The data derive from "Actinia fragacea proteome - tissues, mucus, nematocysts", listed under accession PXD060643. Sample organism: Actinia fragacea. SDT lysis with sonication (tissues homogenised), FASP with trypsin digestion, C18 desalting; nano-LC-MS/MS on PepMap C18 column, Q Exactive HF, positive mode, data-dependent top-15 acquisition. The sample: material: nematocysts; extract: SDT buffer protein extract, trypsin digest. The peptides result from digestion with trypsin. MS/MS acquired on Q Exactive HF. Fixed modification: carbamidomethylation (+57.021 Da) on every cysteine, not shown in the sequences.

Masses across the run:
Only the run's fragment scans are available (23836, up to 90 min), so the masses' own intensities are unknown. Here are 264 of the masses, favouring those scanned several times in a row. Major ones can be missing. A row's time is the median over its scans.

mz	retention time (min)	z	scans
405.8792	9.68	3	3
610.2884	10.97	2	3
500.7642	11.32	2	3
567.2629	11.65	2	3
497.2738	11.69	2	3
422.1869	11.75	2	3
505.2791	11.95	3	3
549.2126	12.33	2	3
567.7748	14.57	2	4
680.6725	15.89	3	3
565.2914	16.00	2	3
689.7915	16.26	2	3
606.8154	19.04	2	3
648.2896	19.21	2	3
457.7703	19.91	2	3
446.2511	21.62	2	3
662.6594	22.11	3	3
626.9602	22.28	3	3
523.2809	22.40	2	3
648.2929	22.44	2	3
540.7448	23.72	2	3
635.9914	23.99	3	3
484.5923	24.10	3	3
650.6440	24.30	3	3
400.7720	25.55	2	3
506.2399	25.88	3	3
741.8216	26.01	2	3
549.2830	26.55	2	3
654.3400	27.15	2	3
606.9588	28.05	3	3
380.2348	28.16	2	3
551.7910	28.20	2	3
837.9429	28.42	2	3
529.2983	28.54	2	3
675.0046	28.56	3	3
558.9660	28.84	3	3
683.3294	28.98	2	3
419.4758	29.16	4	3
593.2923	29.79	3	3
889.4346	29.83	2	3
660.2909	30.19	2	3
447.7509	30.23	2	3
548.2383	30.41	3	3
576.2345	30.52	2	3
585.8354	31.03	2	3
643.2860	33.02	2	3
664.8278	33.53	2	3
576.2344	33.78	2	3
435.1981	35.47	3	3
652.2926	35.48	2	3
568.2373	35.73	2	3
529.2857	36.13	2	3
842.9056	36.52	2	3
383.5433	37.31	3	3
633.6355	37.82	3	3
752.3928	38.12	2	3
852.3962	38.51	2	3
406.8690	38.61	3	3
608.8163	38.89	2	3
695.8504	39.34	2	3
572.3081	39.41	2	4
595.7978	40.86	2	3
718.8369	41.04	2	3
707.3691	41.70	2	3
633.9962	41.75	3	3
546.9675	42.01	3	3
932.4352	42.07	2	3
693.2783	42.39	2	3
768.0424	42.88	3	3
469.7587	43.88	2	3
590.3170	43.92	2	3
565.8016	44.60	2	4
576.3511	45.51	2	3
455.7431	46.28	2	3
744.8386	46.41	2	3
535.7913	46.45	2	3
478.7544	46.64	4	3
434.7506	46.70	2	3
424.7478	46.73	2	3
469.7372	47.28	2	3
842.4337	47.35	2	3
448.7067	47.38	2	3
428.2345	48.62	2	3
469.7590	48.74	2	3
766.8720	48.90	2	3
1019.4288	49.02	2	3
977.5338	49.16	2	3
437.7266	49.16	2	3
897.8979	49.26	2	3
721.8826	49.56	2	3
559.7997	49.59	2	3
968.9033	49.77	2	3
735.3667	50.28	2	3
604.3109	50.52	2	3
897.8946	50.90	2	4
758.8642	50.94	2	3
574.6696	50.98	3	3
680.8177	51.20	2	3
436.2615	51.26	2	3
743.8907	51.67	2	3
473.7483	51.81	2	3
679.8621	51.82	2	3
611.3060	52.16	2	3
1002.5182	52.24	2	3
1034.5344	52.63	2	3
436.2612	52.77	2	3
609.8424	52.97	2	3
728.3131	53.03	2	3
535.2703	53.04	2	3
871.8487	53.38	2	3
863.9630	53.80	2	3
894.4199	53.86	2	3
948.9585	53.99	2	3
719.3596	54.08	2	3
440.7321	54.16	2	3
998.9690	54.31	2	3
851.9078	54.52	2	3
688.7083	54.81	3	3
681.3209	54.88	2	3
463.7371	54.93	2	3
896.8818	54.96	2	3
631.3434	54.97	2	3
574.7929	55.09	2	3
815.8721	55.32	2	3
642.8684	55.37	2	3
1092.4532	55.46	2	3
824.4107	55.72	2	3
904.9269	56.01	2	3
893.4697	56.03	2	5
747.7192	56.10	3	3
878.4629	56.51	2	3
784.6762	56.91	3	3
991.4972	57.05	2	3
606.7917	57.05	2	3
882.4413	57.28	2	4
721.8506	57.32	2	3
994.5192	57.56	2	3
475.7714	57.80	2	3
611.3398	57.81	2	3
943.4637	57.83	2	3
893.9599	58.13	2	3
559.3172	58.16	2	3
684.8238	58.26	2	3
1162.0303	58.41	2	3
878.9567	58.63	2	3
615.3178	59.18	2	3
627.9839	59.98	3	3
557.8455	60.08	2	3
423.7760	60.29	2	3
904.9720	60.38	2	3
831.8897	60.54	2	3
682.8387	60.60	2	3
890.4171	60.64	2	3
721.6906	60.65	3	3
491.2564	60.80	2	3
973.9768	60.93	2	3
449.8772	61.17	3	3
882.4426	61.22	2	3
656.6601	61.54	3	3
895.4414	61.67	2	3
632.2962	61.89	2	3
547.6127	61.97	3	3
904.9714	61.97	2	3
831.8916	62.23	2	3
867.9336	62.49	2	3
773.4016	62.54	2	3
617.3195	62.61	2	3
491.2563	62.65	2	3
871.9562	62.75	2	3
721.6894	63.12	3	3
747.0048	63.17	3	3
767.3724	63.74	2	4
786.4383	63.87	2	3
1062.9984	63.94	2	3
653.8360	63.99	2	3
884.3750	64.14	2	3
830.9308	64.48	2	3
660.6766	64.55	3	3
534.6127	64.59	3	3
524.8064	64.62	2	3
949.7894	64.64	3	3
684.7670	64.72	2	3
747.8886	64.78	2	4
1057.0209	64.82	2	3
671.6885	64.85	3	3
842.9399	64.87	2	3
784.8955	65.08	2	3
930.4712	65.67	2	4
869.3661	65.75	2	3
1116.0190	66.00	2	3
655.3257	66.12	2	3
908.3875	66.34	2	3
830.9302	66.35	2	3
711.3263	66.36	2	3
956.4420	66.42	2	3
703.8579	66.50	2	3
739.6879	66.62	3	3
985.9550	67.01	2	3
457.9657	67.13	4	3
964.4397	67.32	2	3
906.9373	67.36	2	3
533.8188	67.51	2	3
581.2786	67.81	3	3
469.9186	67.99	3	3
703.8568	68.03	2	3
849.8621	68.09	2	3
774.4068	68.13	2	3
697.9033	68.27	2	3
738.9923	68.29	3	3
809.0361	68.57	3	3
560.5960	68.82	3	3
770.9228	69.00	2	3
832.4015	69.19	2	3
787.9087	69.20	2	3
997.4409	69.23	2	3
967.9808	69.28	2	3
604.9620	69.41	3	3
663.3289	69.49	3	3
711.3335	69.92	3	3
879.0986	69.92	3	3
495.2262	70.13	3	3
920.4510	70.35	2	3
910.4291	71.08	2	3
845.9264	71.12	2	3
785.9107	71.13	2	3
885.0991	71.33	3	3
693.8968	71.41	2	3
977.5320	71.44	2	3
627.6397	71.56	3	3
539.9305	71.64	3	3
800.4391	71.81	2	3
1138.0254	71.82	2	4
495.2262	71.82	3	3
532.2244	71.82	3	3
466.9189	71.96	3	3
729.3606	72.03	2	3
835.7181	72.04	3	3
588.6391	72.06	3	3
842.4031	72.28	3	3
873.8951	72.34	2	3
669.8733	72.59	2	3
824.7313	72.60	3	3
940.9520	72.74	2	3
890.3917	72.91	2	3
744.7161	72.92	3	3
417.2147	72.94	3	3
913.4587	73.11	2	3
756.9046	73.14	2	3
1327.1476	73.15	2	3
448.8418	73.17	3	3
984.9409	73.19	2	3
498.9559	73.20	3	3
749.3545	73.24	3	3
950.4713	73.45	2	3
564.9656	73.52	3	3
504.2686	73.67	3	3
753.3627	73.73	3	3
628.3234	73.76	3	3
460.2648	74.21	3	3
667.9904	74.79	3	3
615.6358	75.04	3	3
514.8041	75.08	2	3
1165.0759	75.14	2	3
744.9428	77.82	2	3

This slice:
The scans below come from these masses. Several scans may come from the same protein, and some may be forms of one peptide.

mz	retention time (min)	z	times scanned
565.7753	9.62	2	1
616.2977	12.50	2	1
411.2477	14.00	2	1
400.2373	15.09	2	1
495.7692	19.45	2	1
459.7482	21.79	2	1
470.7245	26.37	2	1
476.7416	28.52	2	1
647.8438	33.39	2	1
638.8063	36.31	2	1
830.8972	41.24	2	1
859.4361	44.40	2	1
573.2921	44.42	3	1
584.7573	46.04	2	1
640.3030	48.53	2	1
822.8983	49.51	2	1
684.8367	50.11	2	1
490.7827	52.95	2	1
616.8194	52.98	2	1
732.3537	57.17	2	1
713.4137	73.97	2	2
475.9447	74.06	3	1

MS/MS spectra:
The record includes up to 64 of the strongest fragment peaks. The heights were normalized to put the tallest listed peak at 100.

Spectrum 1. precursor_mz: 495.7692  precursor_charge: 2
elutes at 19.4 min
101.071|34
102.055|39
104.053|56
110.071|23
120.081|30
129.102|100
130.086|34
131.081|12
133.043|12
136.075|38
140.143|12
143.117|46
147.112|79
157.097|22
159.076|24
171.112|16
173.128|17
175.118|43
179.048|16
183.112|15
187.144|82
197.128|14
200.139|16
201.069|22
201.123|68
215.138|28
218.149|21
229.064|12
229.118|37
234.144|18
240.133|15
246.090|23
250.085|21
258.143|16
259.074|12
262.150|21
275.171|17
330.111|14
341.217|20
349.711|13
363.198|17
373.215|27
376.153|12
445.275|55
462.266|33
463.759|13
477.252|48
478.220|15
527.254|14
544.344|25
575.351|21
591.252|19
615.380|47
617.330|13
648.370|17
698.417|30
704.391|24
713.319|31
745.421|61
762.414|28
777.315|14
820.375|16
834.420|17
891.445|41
Candidate sequences:
#1 VEM[Oxidation]AVGLQK	near certain, 99%
Assigned peaks: {"y1": 147.112, "y2": 275.171, "y4": 445.275, "y5": 544.344, "y6": 615.380, "y7": 762.414, "b2": 229.118, "b3": 376.153, "y1-H2O": 129.102, "y1-NH3": 130.086, "y2-NH3": 258.143, "y7-CH4SO": 698.417, "a2": 201.123, "int AVGL": 341.217, "immonium Q": 101.071, "immonium E": 102.055, "immonium M": 104.053}
Looks chimeric with: TGEEIVSTR, charge 2, m/z 496.26; its peaks: b2 159.076, y1 175.118, y3 363.198, y4 462.266, y5 575.351, y6 704.391

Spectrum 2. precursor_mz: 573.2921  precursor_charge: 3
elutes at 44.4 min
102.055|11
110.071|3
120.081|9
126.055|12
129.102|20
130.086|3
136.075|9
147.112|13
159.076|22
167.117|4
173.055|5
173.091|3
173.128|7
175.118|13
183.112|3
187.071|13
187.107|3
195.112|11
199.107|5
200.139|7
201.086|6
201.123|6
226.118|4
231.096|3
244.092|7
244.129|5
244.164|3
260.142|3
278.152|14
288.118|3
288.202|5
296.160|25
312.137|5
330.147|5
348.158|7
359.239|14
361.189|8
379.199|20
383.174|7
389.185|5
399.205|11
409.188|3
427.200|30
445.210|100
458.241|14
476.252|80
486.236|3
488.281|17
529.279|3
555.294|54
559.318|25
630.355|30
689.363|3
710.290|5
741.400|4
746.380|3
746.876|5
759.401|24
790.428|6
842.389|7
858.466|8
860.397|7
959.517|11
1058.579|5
Candidate sequences:
#1 DATEDKVTVEAAEAIR	near certain, 99%
Assigned peaks: {"y1": 175.118, "y2": 288.202, "y3": 359.239, "y4": 488.281, "y5": 559.318, "y6": 630.355, "y7": 759.401, "y8": 858.466, "y9": 959.517, "y10": 1058.579, "b2": 187.071, "b3": 288.118, "b8": 860.397, "b8-H2O": 842.389, "a2": 159.076, "immonium E": 102.055}

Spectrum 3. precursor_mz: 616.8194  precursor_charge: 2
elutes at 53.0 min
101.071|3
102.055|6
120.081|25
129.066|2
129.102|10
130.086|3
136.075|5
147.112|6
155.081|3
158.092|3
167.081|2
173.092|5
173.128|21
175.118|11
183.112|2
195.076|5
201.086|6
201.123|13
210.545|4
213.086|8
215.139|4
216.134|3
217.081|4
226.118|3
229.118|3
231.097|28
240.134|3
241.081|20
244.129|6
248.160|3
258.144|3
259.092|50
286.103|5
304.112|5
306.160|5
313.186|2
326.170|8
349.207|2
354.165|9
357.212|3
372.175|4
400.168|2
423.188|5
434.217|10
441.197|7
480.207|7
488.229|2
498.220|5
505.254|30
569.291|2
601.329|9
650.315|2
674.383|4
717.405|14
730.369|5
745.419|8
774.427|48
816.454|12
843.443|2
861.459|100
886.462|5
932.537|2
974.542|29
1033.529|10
Candidate sequences:
#1 EEISGVLAQMR	near certain, 99%
Assigned peaks: {"y1": 175.118, "y2": 306.160, "y3": 434.217, "y4": 505.254, "y6": 717.405, "y7": 774.427, "y8": 861.459, "y9": 974.542, "b2": 259.092, "b3": 372.175, "y1-NH3": 158.092, "y4-NH3": 488.229, "y8-H2O": 843.443, "b2-H2O": 241.081, "b3-H2O": 354.165, "b4-H2O": 441.197, "b5-H2O": 498.220, "a1": 102.055, "a2": 231.097, "int IS-CO": 173.128, "int IS-H2O": 183.112, "int IS": 201.123, "int SGV-H2O": 226.118, "int ISG-H2O": 240.134, "int SGV": 244.129, "int ISG": 258.144, "int LAQ": 313.186, "int ISGV": 357.212, "immonium Q": 101.071}

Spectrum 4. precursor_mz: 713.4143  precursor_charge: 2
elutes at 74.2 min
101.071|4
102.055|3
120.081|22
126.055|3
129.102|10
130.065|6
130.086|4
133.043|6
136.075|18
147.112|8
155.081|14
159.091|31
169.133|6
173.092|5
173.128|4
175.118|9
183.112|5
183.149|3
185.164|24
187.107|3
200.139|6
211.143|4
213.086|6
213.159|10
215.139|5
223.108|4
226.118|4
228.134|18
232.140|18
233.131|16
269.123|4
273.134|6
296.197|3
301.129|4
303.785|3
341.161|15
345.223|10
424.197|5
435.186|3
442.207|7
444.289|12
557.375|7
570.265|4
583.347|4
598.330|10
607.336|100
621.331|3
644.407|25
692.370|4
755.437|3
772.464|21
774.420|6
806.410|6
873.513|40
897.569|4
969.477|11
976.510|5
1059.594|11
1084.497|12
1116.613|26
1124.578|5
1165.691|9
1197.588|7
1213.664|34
Candidate sequences:
#1 IVPGWTQSIVIGR	near certain, 99%
Assigned peaks: {"y1": 175.118, "y2": 232.140, "y3": 345.223, "y4": 444.289, "y5": 557.375, "y6": 644.407, "y7": 772.464, "y8": 873.513, "y9": 1059.594, "y10": 1116.613, "y11": 1213.664, "y11^2+": 607.336, "b2": 213.159, "y7-NH3": 755.437, "y11-H2O^2+": 598.330, "a2": 185.164, "int PG": 155.081, "int PGW": 341.161, "int PGWT": 442.207, "int PGWTQ": 570.265, "immonium Q": 101.071, "immonium W": 159.091}

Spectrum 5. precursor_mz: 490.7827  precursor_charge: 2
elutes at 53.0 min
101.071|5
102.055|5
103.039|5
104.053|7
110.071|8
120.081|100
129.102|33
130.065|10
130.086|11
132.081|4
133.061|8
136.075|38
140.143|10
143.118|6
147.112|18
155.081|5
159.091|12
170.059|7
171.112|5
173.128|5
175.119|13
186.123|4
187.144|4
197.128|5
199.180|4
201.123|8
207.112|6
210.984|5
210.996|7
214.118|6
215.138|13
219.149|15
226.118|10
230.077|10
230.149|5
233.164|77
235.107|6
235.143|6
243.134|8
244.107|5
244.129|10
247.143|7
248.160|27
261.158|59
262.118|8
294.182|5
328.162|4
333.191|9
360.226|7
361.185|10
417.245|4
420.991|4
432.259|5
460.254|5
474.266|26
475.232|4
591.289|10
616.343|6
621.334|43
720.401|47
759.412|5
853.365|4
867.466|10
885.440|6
Candidate sequences:
#1 LFVFGGVNK	near certain, 99%
Assigned peaks: {"y1": 147.112, "y4": 417.245, "y5": 474.266, "y8": 867.466, "b2": 261.158, "b3": 360.226, "b6": 621.334, "b7": 720.401, "y1-H2O": 129.102, "y1-NH3": 130.086, "y2-NH3": 244.129, "a2": 233.164, "int VN-CO": 186.123, "int VN": 214.118, "int FV-CO": 219.149, "int FV": 247.143, "int FGG": 262.118, "int GGVN": 328.162, "int VFGG": 361.185, "immonium F": 120.081}

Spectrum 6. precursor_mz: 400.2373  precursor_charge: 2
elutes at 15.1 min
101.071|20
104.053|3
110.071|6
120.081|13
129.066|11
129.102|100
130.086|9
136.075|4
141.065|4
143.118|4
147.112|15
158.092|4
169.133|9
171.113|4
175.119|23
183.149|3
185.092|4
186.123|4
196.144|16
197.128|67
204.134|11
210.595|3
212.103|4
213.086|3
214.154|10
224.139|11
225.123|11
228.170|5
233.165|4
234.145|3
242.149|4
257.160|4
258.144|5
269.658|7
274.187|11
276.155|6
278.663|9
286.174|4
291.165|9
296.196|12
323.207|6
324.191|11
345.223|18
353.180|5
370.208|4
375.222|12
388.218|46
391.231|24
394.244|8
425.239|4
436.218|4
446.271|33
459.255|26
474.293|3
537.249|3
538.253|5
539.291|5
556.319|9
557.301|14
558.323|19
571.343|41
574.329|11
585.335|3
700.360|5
Candidate sequences:
#1 QLSQVPK	very likely, 90%
Assigned peaks: {"y1": 147.112, "y5": 558.323, "b2": 242.149, "b5": 556.319, "y1-H2O": 129.102, "y1-NH3": 130.086, "b2-H2O": 224.139, "b2-NH3": 225.123, "b5-NH3": 539.291, "a1": 101.071, "a2": 214.154, "prec-H2O^2+": 391.231}

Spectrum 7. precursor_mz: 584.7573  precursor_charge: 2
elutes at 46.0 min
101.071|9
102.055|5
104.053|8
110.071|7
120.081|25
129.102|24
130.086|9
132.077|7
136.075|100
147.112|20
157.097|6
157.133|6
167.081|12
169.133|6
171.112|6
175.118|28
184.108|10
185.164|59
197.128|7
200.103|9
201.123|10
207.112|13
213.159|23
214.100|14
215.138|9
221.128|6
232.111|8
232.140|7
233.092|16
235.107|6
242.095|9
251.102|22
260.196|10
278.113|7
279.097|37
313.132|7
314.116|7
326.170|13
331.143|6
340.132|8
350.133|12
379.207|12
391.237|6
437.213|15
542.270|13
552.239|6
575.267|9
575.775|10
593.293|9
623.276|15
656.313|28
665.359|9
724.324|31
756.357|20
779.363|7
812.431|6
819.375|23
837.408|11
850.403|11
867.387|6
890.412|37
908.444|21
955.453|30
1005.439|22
Candidate sequences:
#1 YDAYNYFGR	near certain, 99%
Assigned peaks: {"y1": 175.118, "y2": 232.140, "y3": 379.207, "y4": 542.270, "y5": 656.313, "y6": 819.375, "y7": 890.412, "y8": 1005.439, "b2": 279.097, "b3": 350.133, "a2": 251.102, "immonium F": 120.081, "immonium Y": 136.075}

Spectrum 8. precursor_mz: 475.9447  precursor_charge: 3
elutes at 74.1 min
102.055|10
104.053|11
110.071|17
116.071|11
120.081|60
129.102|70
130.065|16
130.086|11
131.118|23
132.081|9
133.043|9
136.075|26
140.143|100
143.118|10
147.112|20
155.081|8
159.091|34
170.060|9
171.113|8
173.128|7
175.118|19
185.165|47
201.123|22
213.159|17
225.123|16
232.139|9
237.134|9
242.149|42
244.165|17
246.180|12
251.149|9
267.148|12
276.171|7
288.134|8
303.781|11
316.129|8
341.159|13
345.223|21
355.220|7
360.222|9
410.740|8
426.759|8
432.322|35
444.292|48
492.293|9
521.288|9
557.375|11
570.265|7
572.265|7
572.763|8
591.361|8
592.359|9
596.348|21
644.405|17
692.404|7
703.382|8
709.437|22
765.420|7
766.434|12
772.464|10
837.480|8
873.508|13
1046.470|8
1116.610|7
The same neutral mass as scan 4, at another charge and at about the same time. Recurring here: that scan's y2, y3, y4, y5, y6, y7, y8 and y10.
Candidate sequences:
#1 IVPGWTQSIVIGR	near certain, 99%
Assigned peaks: {"y1": 175.118, "y2": 232.139, "y3": 345.223, "y4": 444.292, "y5": 557.375, "y6": 644.405, "y7": 772.464, "y8": 873.508, "y10": 1116.610, "b2": 213.159, "y9-H2O^2+": 521.288, "a2": 185.165, "int PGW": 341.159, "int PGWTQ": 570.265, "immonium W": 159.091}

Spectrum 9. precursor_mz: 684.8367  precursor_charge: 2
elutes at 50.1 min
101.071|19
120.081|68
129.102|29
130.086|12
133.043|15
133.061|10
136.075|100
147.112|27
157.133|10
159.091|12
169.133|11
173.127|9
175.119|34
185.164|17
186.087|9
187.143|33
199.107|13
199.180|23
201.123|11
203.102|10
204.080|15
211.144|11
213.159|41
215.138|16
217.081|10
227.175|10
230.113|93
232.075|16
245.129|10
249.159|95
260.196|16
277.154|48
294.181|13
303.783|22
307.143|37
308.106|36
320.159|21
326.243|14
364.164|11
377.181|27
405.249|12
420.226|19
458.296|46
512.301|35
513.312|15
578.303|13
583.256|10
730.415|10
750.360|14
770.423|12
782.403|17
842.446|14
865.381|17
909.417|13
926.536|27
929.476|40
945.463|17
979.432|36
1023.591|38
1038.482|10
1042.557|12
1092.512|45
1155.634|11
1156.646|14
Candidate sequences:
#1 YLLNDACVICK	near certain, 99%
Assigned peaks: {"y1": 147.112, "y2": 307.143, "y3": 420.226, "y6": 750.360, "y7": 865.381, "y8": 979.432, "y9": 1092.512, "b2": 277.154, "y1-H2O": 129.102, "y1-NH3": 130.086, "a2": 249.159, "immonium C(cam)": 133.043, "immonium Y": 136.075}

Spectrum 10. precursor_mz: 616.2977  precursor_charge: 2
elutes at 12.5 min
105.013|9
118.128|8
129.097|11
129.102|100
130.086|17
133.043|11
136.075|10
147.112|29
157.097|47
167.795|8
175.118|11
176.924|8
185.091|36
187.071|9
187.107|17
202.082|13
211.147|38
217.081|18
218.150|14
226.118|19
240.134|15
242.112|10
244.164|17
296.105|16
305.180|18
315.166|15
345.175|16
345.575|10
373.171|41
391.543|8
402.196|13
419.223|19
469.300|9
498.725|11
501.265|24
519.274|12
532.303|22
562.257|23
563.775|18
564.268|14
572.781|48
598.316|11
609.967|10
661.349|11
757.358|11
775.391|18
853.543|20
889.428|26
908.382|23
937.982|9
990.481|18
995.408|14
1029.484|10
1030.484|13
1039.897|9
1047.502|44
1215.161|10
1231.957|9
Candidate sequences:
#1 SPGTNNEINSAK	near certain, 99%
Assigned peaks: {"y1": 147.112, "y2": 218.150, "y3": 305.180, "y4": 419.223, "y5": 532.303, "y6": 661.349, "y7": 775.391, "y8": 889.428, "y9": 990.481, "y10": 1047.502, "y11^2+": 572.781, "b2": 185.091, "b3": 242.112, "y1-H2O": 129.102, "y1-NH3": 130.086, "y4-NH3": 402.196, "y10-H2O": 1029.484, "y10-NH3": 1030.484, "y11-H2O^2+": 563.775, "y11-NH3^2+": 564.268, "a2": 157.097, "int NS": 202.082, "int INS": 315.166}

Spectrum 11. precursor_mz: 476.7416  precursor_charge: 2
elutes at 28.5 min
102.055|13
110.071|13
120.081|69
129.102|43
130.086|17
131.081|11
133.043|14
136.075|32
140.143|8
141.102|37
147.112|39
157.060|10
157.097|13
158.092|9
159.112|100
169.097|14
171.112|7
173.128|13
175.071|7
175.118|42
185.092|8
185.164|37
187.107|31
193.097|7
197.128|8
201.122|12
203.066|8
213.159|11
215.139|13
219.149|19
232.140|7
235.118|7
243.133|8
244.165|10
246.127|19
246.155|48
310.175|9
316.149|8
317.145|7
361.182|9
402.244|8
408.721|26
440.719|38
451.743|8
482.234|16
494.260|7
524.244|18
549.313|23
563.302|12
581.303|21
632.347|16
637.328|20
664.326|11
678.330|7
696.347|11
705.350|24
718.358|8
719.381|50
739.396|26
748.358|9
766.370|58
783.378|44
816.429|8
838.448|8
Candidate sequences:
#1 SVELYDAR	near certain, 99%
Assigned peaks: {"y1": 175.118, "y2": 246.155, "y3": 361.182, "y4": 524.244, "y5": 637.328, "y6": 766.370, "b2": 187.107, "b3": 316.149, "y1-NH3": 158.092, "y6-H2O": 748.358, "b2-H2O": 169.097, "a2": 159.112, "immonium E": 102.055, "immonium Y": 136.075}

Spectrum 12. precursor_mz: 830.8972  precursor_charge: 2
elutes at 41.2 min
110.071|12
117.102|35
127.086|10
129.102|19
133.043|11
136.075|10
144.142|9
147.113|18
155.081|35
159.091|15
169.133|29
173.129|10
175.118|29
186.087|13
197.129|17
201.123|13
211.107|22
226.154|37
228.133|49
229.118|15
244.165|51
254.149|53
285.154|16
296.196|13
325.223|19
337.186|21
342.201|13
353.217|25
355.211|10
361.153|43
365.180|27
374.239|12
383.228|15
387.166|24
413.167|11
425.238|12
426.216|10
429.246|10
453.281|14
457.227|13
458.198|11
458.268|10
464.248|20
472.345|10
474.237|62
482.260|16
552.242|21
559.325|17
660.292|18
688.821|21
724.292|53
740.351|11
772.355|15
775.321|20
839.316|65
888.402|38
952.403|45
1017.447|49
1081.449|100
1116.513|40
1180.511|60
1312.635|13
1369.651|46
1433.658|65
Candidate sequences:
#1 VQGPVVELDGDEM[Oxidation]TR	near certain, 99%
Assigned peaks: {"y1": 175.118, "y4": 552.242, "y6": 724.292, "y7": 839.316, "y8": 952.403, "y9": 1081.449, "y10": 1180.511, "y12^2+": 688.821, "y13": 1433.658, "b2": 228.133, "b3": 285.154, "y6-CH4SO": 660.292, "y7-CH4SO": 775.321, "y8-CH4SO": 888.402, "y9-CH4SO": 1017.447, "y10-CH4SO": 1116.513, "y12-CH4SO": 1312.635, "y13-CH4SO": 1369.651, "y14-H2O^2+": 772.355, "b2-NH3": 211.107, "b4-NH3": 365.180, "b5-NH3": 464.248, "int GPV": 254.149, "int PVV": 296.196, "int VEL": 342.201, "int GPVV": 353.217, "int PVVE": 425.238, "int VELD": 457.227}

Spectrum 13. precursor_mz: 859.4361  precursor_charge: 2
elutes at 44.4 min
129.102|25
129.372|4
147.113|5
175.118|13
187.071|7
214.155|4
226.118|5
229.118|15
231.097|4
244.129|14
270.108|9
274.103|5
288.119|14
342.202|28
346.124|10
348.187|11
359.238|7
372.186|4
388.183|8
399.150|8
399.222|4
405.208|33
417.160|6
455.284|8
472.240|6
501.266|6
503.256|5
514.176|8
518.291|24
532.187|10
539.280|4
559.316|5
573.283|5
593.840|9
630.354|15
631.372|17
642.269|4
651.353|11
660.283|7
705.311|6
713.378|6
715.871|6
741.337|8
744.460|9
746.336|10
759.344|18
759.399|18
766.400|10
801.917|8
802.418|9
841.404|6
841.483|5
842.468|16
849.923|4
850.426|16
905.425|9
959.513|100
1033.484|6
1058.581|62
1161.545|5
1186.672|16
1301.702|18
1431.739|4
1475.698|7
Same neutral mass as scan 2, in a different charge state and at about the same time. Recurring here: scan 2's b3, y1, y3, y5, y6, y7, y9 and y10.
Candidate sequences:
#1 DATEDKVTVEAAEAIR	near certain, 99%
Assigned peaks: {"y1": 175.118, "y3": 359.238, "y5": 559.316, "y6": 630.354, "y7": 759.399, "y9": 959.513, "y10": 1058.581, "y11": 1186.672, "y11^2+": 593.840, "y12": 1301.702, "y12^2+": 651.353, "y13^2+": 715.871, "y14^2+": 766.400, "y15^2+": 801.917, "b2": 187.071, "b3": 288.119, "b4": 417.160, "b5": 532.187, "b6": 660.283, "b7": 759.344, "b3-H2O": 270.108, "b4-H2O": 399.150, "b5-H2O": 514.176, "b6-H2O": 642.269, "b7-H2O": 741.337, "prec-H2O^2+": 850.426, "int VE": 229.118, "int TE": 231.097, "int DK": 244.129, "int TED": 346.124, "int EDKV": 472.240, "y15^2+ M+1": 802.418}
Looks chimeric with: QISNLQQSISDAEQR, charge 2, m/z 858.93; its peaks: y4 503.256, y6 705.311, y8 905.425, y9 1033.484, y10 1161.545, y13 1475.698

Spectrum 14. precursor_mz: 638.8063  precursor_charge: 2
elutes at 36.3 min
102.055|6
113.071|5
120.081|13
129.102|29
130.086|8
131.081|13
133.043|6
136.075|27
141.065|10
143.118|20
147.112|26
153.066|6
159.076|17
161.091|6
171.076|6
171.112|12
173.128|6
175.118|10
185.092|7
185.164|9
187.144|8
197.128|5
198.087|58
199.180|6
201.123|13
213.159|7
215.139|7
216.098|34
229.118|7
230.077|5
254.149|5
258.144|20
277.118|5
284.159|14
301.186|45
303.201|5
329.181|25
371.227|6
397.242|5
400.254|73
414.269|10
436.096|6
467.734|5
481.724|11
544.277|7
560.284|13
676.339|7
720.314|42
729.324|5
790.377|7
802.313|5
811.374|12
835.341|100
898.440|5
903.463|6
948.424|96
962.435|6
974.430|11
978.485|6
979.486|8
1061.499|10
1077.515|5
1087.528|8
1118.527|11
Candidate sequences:
#1 ASGLLDCCPGVK	likely, 70%
#2 ASGLIDCCPGVK	long shot, 30%
Mass alone cannot separate the I and L versions.
Assigned peaks, taking the likeliest candidate: {"y1": 147.112, "y3": 303.201, "y4": 400.254, "y5": 560.284, "y6": 720.314, "y7": 835.341, "y8": 948.424, "y9": 1061.499, "y10": 1118.527, "b2": 159.076, "b3": 216.098, "b4": 329.181, "y1-H2O": 129.102, "y1-NH3": 130.086, "b2-H2O": 141.065, "b3-H2O": 198.087, "a2": 131.081, "a4": 301.186, "int GL-CO": 143.118, "int GL": 171.112, "int LD-CO": 201.123, "int LD": 229.118, "int PGV": 254.149, "int SGL": 258.144, "int SGLL": 371.227, "int DCC": 436.096, "immonium C(cam)": 133.043}

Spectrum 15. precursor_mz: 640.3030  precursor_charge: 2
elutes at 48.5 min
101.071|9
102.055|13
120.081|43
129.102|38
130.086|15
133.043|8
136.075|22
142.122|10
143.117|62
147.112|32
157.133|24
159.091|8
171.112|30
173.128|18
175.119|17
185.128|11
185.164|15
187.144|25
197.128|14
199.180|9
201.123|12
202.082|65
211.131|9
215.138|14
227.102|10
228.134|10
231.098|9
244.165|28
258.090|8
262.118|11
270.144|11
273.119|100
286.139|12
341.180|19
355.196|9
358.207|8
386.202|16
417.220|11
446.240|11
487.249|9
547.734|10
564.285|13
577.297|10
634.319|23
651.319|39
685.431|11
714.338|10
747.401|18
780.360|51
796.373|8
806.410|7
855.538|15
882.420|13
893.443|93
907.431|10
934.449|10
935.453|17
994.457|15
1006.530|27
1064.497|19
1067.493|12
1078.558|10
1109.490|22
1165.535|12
Candidate sequences:
#1 GLDSCLFNEPK	near certain, 99%
Assigned peaks: {"y1": 147.112, "y2": 244.165, "y4": 487.249, "y5": 634.319, "y6": 747.401, "y7": 907.431, "y8": 994.457, "y9": 1109.490, "b2": 171.112, "b3": 286.139, "y1-H2O": 129.102, "y1-NH3": 130.086, "y3-H2O": 355.196, "a2": 143.117, "immonium E": 102.055, "immonium F": 120.081, "immonium C(cam)": 133.043}

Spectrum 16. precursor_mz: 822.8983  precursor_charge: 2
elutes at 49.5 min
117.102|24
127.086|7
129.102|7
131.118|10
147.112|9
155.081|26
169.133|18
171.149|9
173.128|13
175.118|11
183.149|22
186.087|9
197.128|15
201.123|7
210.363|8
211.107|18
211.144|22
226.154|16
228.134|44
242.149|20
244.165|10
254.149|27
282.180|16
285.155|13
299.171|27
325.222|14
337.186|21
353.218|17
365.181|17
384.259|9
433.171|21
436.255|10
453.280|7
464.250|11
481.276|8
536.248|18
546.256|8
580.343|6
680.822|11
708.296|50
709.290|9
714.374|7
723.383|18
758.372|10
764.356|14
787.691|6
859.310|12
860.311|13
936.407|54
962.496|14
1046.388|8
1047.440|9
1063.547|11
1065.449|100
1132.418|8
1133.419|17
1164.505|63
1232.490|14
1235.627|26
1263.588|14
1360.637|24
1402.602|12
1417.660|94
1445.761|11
Relative to scan 12, this peptide measures about 16.00 Da lighter. The peaks in common include that scan's b2, b3 and y1. Shifted by that mass, divided by the ion's charge: scan 12's y4 to 536.248, y6 to 708.296, y8 to 936.407, y9 to 1065.449, y12^2+ to 680.822.
Candidate sequences:
#1 VQGPVVELDGDEMTR	near certain, 99%
Assigned peaks: {"y1": 175.118, "y4": 536.248, "y6": 708.296, "y8": 936.407, "y9": 1065.449, "y11": 1263.588, "y12": 1360.637, "y12^2+": 680.822, "y13": 1417.660, "b2": 228.134, "b3": 285.155, "b5": 481.276, "b6": 580.343, "y9-H2O": 1047.440, "y14-H2O^2+": 764.356, "b2-NH3": 211.107, "b4-NH3": 365.181, "b5-NH3": 464.250, "a5": 453.280, "int GP-CO": 127.086, "int GP": 155.081, "int PV-CO": 169.133, "int QG": 186.087, "int PV": 197.128, "int GPV": 254.149, "int GPVV": 353.218}
Looks chimeric with: TVPLATTSMQEQVIK, charge 2, m/z 823.44; its peaks: y1 147.112, b2 201.123, y8 962.496, y9 1063.547, y11 1235.627, y13 1445.761

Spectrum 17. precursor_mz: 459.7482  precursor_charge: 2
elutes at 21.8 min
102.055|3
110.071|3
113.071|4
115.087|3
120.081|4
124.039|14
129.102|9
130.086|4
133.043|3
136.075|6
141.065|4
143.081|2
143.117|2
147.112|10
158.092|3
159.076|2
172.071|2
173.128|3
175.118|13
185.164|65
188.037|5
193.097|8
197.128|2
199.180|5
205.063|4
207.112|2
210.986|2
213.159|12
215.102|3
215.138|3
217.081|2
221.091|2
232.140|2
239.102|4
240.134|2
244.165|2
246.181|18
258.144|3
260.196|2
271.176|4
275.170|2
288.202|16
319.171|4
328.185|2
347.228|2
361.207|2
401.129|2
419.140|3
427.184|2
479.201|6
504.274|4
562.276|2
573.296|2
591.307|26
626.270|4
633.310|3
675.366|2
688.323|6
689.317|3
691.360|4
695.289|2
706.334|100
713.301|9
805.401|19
Candidate sequences:
#1 VLDSSELR	near certain, 98%
Assigned peaks: {"y1": 175.118, "y2": 288.202, "y4": 504.274, "y5": 591.307, "y6": 706.334, "b2": 213.159, "b3": 328.185, "y1-NH3": 158.092, "y2-NH3": 271.176, "y5-H2O": 573.296, "y6-H2O": 688.323, "a2": 185.164, "int SE": 217.081, "int DSSE": 419.140, "immonium E": 102.055}

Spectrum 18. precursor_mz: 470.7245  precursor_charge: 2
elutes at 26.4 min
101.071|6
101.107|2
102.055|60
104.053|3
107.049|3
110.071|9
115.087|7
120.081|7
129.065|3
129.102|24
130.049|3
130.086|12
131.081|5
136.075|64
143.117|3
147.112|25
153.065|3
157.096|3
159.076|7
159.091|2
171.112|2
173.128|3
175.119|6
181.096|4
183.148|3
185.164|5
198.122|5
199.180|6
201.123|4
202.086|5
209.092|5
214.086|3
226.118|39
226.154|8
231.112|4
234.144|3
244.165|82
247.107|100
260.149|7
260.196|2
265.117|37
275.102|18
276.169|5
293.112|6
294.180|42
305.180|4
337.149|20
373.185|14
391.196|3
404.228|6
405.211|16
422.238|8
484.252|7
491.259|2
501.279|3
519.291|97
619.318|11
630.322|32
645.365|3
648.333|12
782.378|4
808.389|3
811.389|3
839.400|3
Candidate sequences:
#1 EYEPQFK	near certain, 99%
Assigned peaks: {"y1": 147.112, "y2": 294.180, "y3": 422.238, "y4": 519.291, "y4^2+": 260.149, "y5": 648.333, "y6": 811.389, "b2": 293.112, "y1-H2O": 129.102, "y1-NH3": 130.086, "y2-H2O": 276.169, "y3-H2O": 404.228, "y3-NH3": 405.211, "y4-H2O": 501.279, "y5-H2O": 630.322, "b2-H2O": 275.102, "a1": 102.055, "a2": 265.117, "int PQ-CO": 198.122, "int PQ": 226.118, "int PQF": 373.185, "immonium Q": 101.071, "immonium K": 101.107, "immonium F": 120.081, "immonium Y": 136.075}

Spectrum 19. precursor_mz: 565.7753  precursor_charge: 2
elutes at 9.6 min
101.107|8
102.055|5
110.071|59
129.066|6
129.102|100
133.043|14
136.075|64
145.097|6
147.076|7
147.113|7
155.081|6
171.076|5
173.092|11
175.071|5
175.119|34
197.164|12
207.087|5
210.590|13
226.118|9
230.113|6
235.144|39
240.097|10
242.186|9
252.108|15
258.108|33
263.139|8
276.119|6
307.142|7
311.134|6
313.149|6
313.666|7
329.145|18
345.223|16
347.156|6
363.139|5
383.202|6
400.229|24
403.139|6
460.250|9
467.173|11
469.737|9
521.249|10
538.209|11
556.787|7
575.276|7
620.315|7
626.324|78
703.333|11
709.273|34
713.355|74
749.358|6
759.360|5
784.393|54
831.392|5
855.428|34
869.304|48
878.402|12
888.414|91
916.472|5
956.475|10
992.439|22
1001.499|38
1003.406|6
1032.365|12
Candidate sequences:
#1 SSTAASPEPQR	near certain, 99%
Assigned peaks: {"y1": 175.119, "y3": 400.229, "y5": 626.324, "y5^2+": 313.666, "y6": 713.355, "y7": 784.393, "y8": 855.428, "y9": 956.475, "b2": 175.071, "b3": 276.119, "b4": 347.156, "y3-NH3": 383.202, "y9-H2O^2+": 469.737, "b3-H2O": 258.108, "b4-H2O": 329.145, "a2": 147.076, "int AAS": 230.113, "immonium E": 102.055}

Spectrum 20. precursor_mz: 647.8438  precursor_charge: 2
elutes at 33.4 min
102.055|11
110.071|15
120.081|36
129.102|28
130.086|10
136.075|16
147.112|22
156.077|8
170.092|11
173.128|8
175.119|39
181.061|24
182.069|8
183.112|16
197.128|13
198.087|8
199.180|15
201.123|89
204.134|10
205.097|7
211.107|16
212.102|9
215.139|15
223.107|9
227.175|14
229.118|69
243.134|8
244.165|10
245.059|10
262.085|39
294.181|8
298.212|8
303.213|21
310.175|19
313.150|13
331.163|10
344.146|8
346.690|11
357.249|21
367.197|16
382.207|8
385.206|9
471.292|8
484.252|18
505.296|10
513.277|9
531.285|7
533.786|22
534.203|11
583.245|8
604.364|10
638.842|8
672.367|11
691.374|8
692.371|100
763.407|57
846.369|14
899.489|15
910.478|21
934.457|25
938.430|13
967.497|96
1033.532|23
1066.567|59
Candidate sequences:
#1 EVVGFAPYEKR	near certain, 99%
Assigned peaks: {"y1": 175.119, "y2": 303.213, "y5": 692.371, "y5^2+": 346.690, "y6": 763.407, "y6^2+": 382.207, "y7": 910.478, "y8": 967.497, "y8^2+": 484.252, "y9": 1066.567, "y9^2+": 533.786, "b2": 229.118, "b4": 385.206, "b2-H2O": 211.107, "b3-H2O": 310.175, "b4-H2O": 367.197, "a1": 102.055, "a2": 201.123, "prec-H2O^2+": 638.842, "int GF": 205.097, "immonium F": 120.081, "immonium Y": 136.075}

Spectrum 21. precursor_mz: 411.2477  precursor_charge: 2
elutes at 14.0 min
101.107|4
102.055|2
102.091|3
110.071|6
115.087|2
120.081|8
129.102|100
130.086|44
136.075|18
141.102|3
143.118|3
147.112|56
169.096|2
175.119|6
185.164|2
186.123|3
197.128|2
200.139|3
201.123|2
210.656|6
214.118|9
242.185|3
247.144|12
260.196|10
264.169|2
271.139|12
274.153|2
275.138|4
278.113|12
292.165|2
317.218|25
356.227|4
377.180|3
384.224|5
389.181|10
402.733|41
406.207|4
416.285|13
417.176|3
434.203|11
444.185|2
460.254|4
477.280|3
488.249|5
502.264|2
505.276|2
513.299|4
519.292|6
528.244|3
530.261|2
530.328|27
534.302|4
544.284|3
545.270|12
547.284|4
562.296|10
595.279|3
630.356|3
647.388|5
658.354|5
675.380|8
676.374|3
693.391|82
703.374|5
Candidate sequences:
#1 KYNVGIK	near certain, 99%
Assigned peaks: {"y1": 147.112, "y2": 260.196, "y3": 317.218, "y4": 416.285, "y5": 530.328, "y6": 693.391, "b2": 292.165, "b3": 406.207, "b4": 505.276, "b5": 562.296, "b6": 675.380, "y1-H2O": 129.102, "y1-NH3": 130.086, "y2-H2O": 242.185, "y5-NH3": 513.299, "b2-H2O": 274.153, "b2-NH3": 275.138, "b3-NH3": 389.181, "b4-NH3": 488.249, "b5-H2O": 544.284, "b5-NH3": 545.270, "b6-NH3": 658.354, "a1": 101.107, "a2": 264.169, "a4": 477.280, "a5": 534.302, "a6": 647.388, "prec-NH3^2+": 402.733, "int NV-CO": 186.123, "int NV": 214.118, "int NVG": 271.139, "int YN": 278.113, "int YNV": 377.180, "int NVGI": 384.224, "int YNVG": 434.203, "immonium Y": 136.075}

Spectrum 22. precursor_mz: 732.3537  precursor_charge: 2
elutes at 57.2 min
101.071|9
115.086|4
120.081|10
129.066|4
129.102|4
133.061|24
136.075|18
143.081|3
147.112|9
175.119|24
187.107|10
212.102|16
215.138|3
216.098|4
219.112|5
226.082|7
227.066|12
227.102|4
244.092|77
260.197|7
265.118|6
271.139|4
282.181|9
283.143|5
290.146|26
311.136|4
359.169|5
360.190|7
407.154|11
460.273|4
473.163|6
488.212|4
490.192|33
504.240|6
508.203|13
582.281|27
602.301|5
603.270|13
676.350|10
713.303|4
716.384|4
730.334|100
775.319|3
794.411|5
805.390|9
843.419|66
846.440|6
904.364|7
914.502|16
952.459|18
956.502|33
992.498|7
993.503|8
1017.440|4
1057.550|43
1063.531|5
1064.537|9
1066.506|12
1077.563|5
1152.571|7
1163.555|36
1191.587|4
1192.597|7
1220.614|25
Candidate sequences:
#1 DQYTILPEVDDR	near certain, 99%
Assigned peaks: {"y1": 175.119, "y2": 290.146, "y4": 504.240, "y6": 730.334, "y7": 843.419, "y8": 956.502, "y9": 1057.550, "y10": 1220.614, "b2": 244.092, "b3": 407.154, "b4": 508.203, "y6-NH3": 713.303, "y10-NH3^2+": 602.301, "b2-H2O": 226.082, "b2-NH3": 227.066, "b4-H2O": 490.192, "b5-H2O": 603.270, "a2": 216.098, "int TI": 215.138, "int PE": 227.102, "int YT": 265.118, "immonium Q": 101.071, "immonium Y": 136.075}

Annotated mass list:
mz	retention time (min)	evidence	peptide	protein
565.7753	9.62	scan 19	SSTAASPEPQR	NADH dehydrogenase [ubiquinone] flavoprotein 1, mitochondrial (A0A6P8ITQ9)
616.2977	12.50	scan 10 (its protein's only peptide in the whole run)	SPGTNNEINSAK	Cell wall protein PRY3-like isoform X1 (A0A6P8HAT5) (rests on one peptide)
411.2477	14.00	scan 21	KYNVGIK	Isocitrate dehydrogenase [NADP] (A0A6P8IQ88)
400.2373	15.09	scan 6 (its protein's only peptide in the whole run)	QLSQVPK	Equilibrative nucleoside transporter 1-like isoform X1 (A0A6P8I1C4) (rests on one peptide)
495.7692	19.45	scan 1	VEM[Oxidation]AVGLQK	60S ribosomal protein L36 (A0A6P8HDY7)
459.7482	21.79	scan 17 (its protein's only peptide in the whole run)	VLDSSELR	Uncharacterized protein LOC116307107 isoform X1 (A0A6P8J7N7) (rests on one peptide)
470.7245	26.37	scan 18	EYEPQFK	Isocitrate dehydrogenase [NADP] (A0A6P8IQ88)
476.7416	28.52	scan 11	SVELYDAR	Kelch-like protein diablo (A0A6P8IZ42)
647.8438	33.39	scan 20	EVVGFAPYEKR	60S ribosomal protein L36 (A0A6P8HDY7)
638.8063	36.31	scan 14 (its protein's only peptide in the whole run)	ASGLLDCCPGVK (I or L uncertain)	Uncharacterized protein LOC116289226 isoform X1 (A0A6P8H6F5) (rests on one peptide)
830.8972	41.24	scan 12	VQGPVVELDGDEM[Oxidation]TR	Isocitrate dehydrogenase [NADP] (A0A6P8IQ88)
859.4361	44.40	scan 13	DATEDKVTVEAAEAIR	Isocitrate dehydrogenase [NADP] (A0A6P8IQ88)
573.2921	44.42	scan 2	DATEDKVTVEAAEAIR	Isocitrate dehydrogenase [NADP] (A0A6P8IQ88)
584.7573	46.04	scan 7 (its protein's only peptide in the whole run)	YDAYNYFGR	Oxysterol-binding protein (A0A6P8J3T1) (rests on one peptide)
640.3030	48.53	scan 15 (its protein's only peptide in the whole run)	GLDSCLFNEPK	Zinc metalloproteinase-disintegrin-like atrase-A (A0A6P8I559) (rests on one peptide)
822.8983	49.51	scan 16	VQGPVVELDGDEMTR	Isocitrate dehydrogenase [NADP] (A0A6P8IQ88)
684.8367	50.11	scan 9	YLLNDACVICK	Adenylyltransferase and sulfurtransferase MOCS3 homolog (A0A6P8I810)
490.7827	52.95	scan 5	LFVFGGVNK	Kelch-like protein diablo (A0A6P8IZ42)
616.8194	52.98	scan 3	EEISGVLAQMR	60S ribosomal protein L36 (A0A6P8HDY7)
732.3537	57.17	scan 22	DQYTILPEVDDR	Uricase (A0A6P8I6M1)
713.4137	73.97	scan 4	IVPGWTQSIVIGR	Isocitrate dehydrogenase [NADP] (A0A6P8IQ88)
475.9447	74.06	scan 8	IVPGWTQSIVIGR	Isocitrate dehydrogenase [NADP] (A0A6P8IQ88)

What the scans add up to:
- Scans 1, 3 and 20: 3 peptides of 60S ribosomal protein L36 (LOC116291596, A0A6P8HDY7, Actinia tenebrosa). These scans cover residues 5-13, 46-56 and 88-98 of its 102 residues.
- Scans 2, 4, 8, 12, 13, 16, 18 and 21: 5 peptides of Isocitrate dehydrogenase [NADP] (LOC116303639, A0A6P8IQ88, Actinia tenebrosa). These scans cover residues 44-58, 88-110, 158-170 and 271-277 of its 448 residues.
- Scans 5 and 11: 2 peptides of Kelch-like protein diablo (LOC116305317, A0A6P8IZ42, Actinia tenebrosa). These scans cover residues 337-344 and 517-525 of its 571 residues.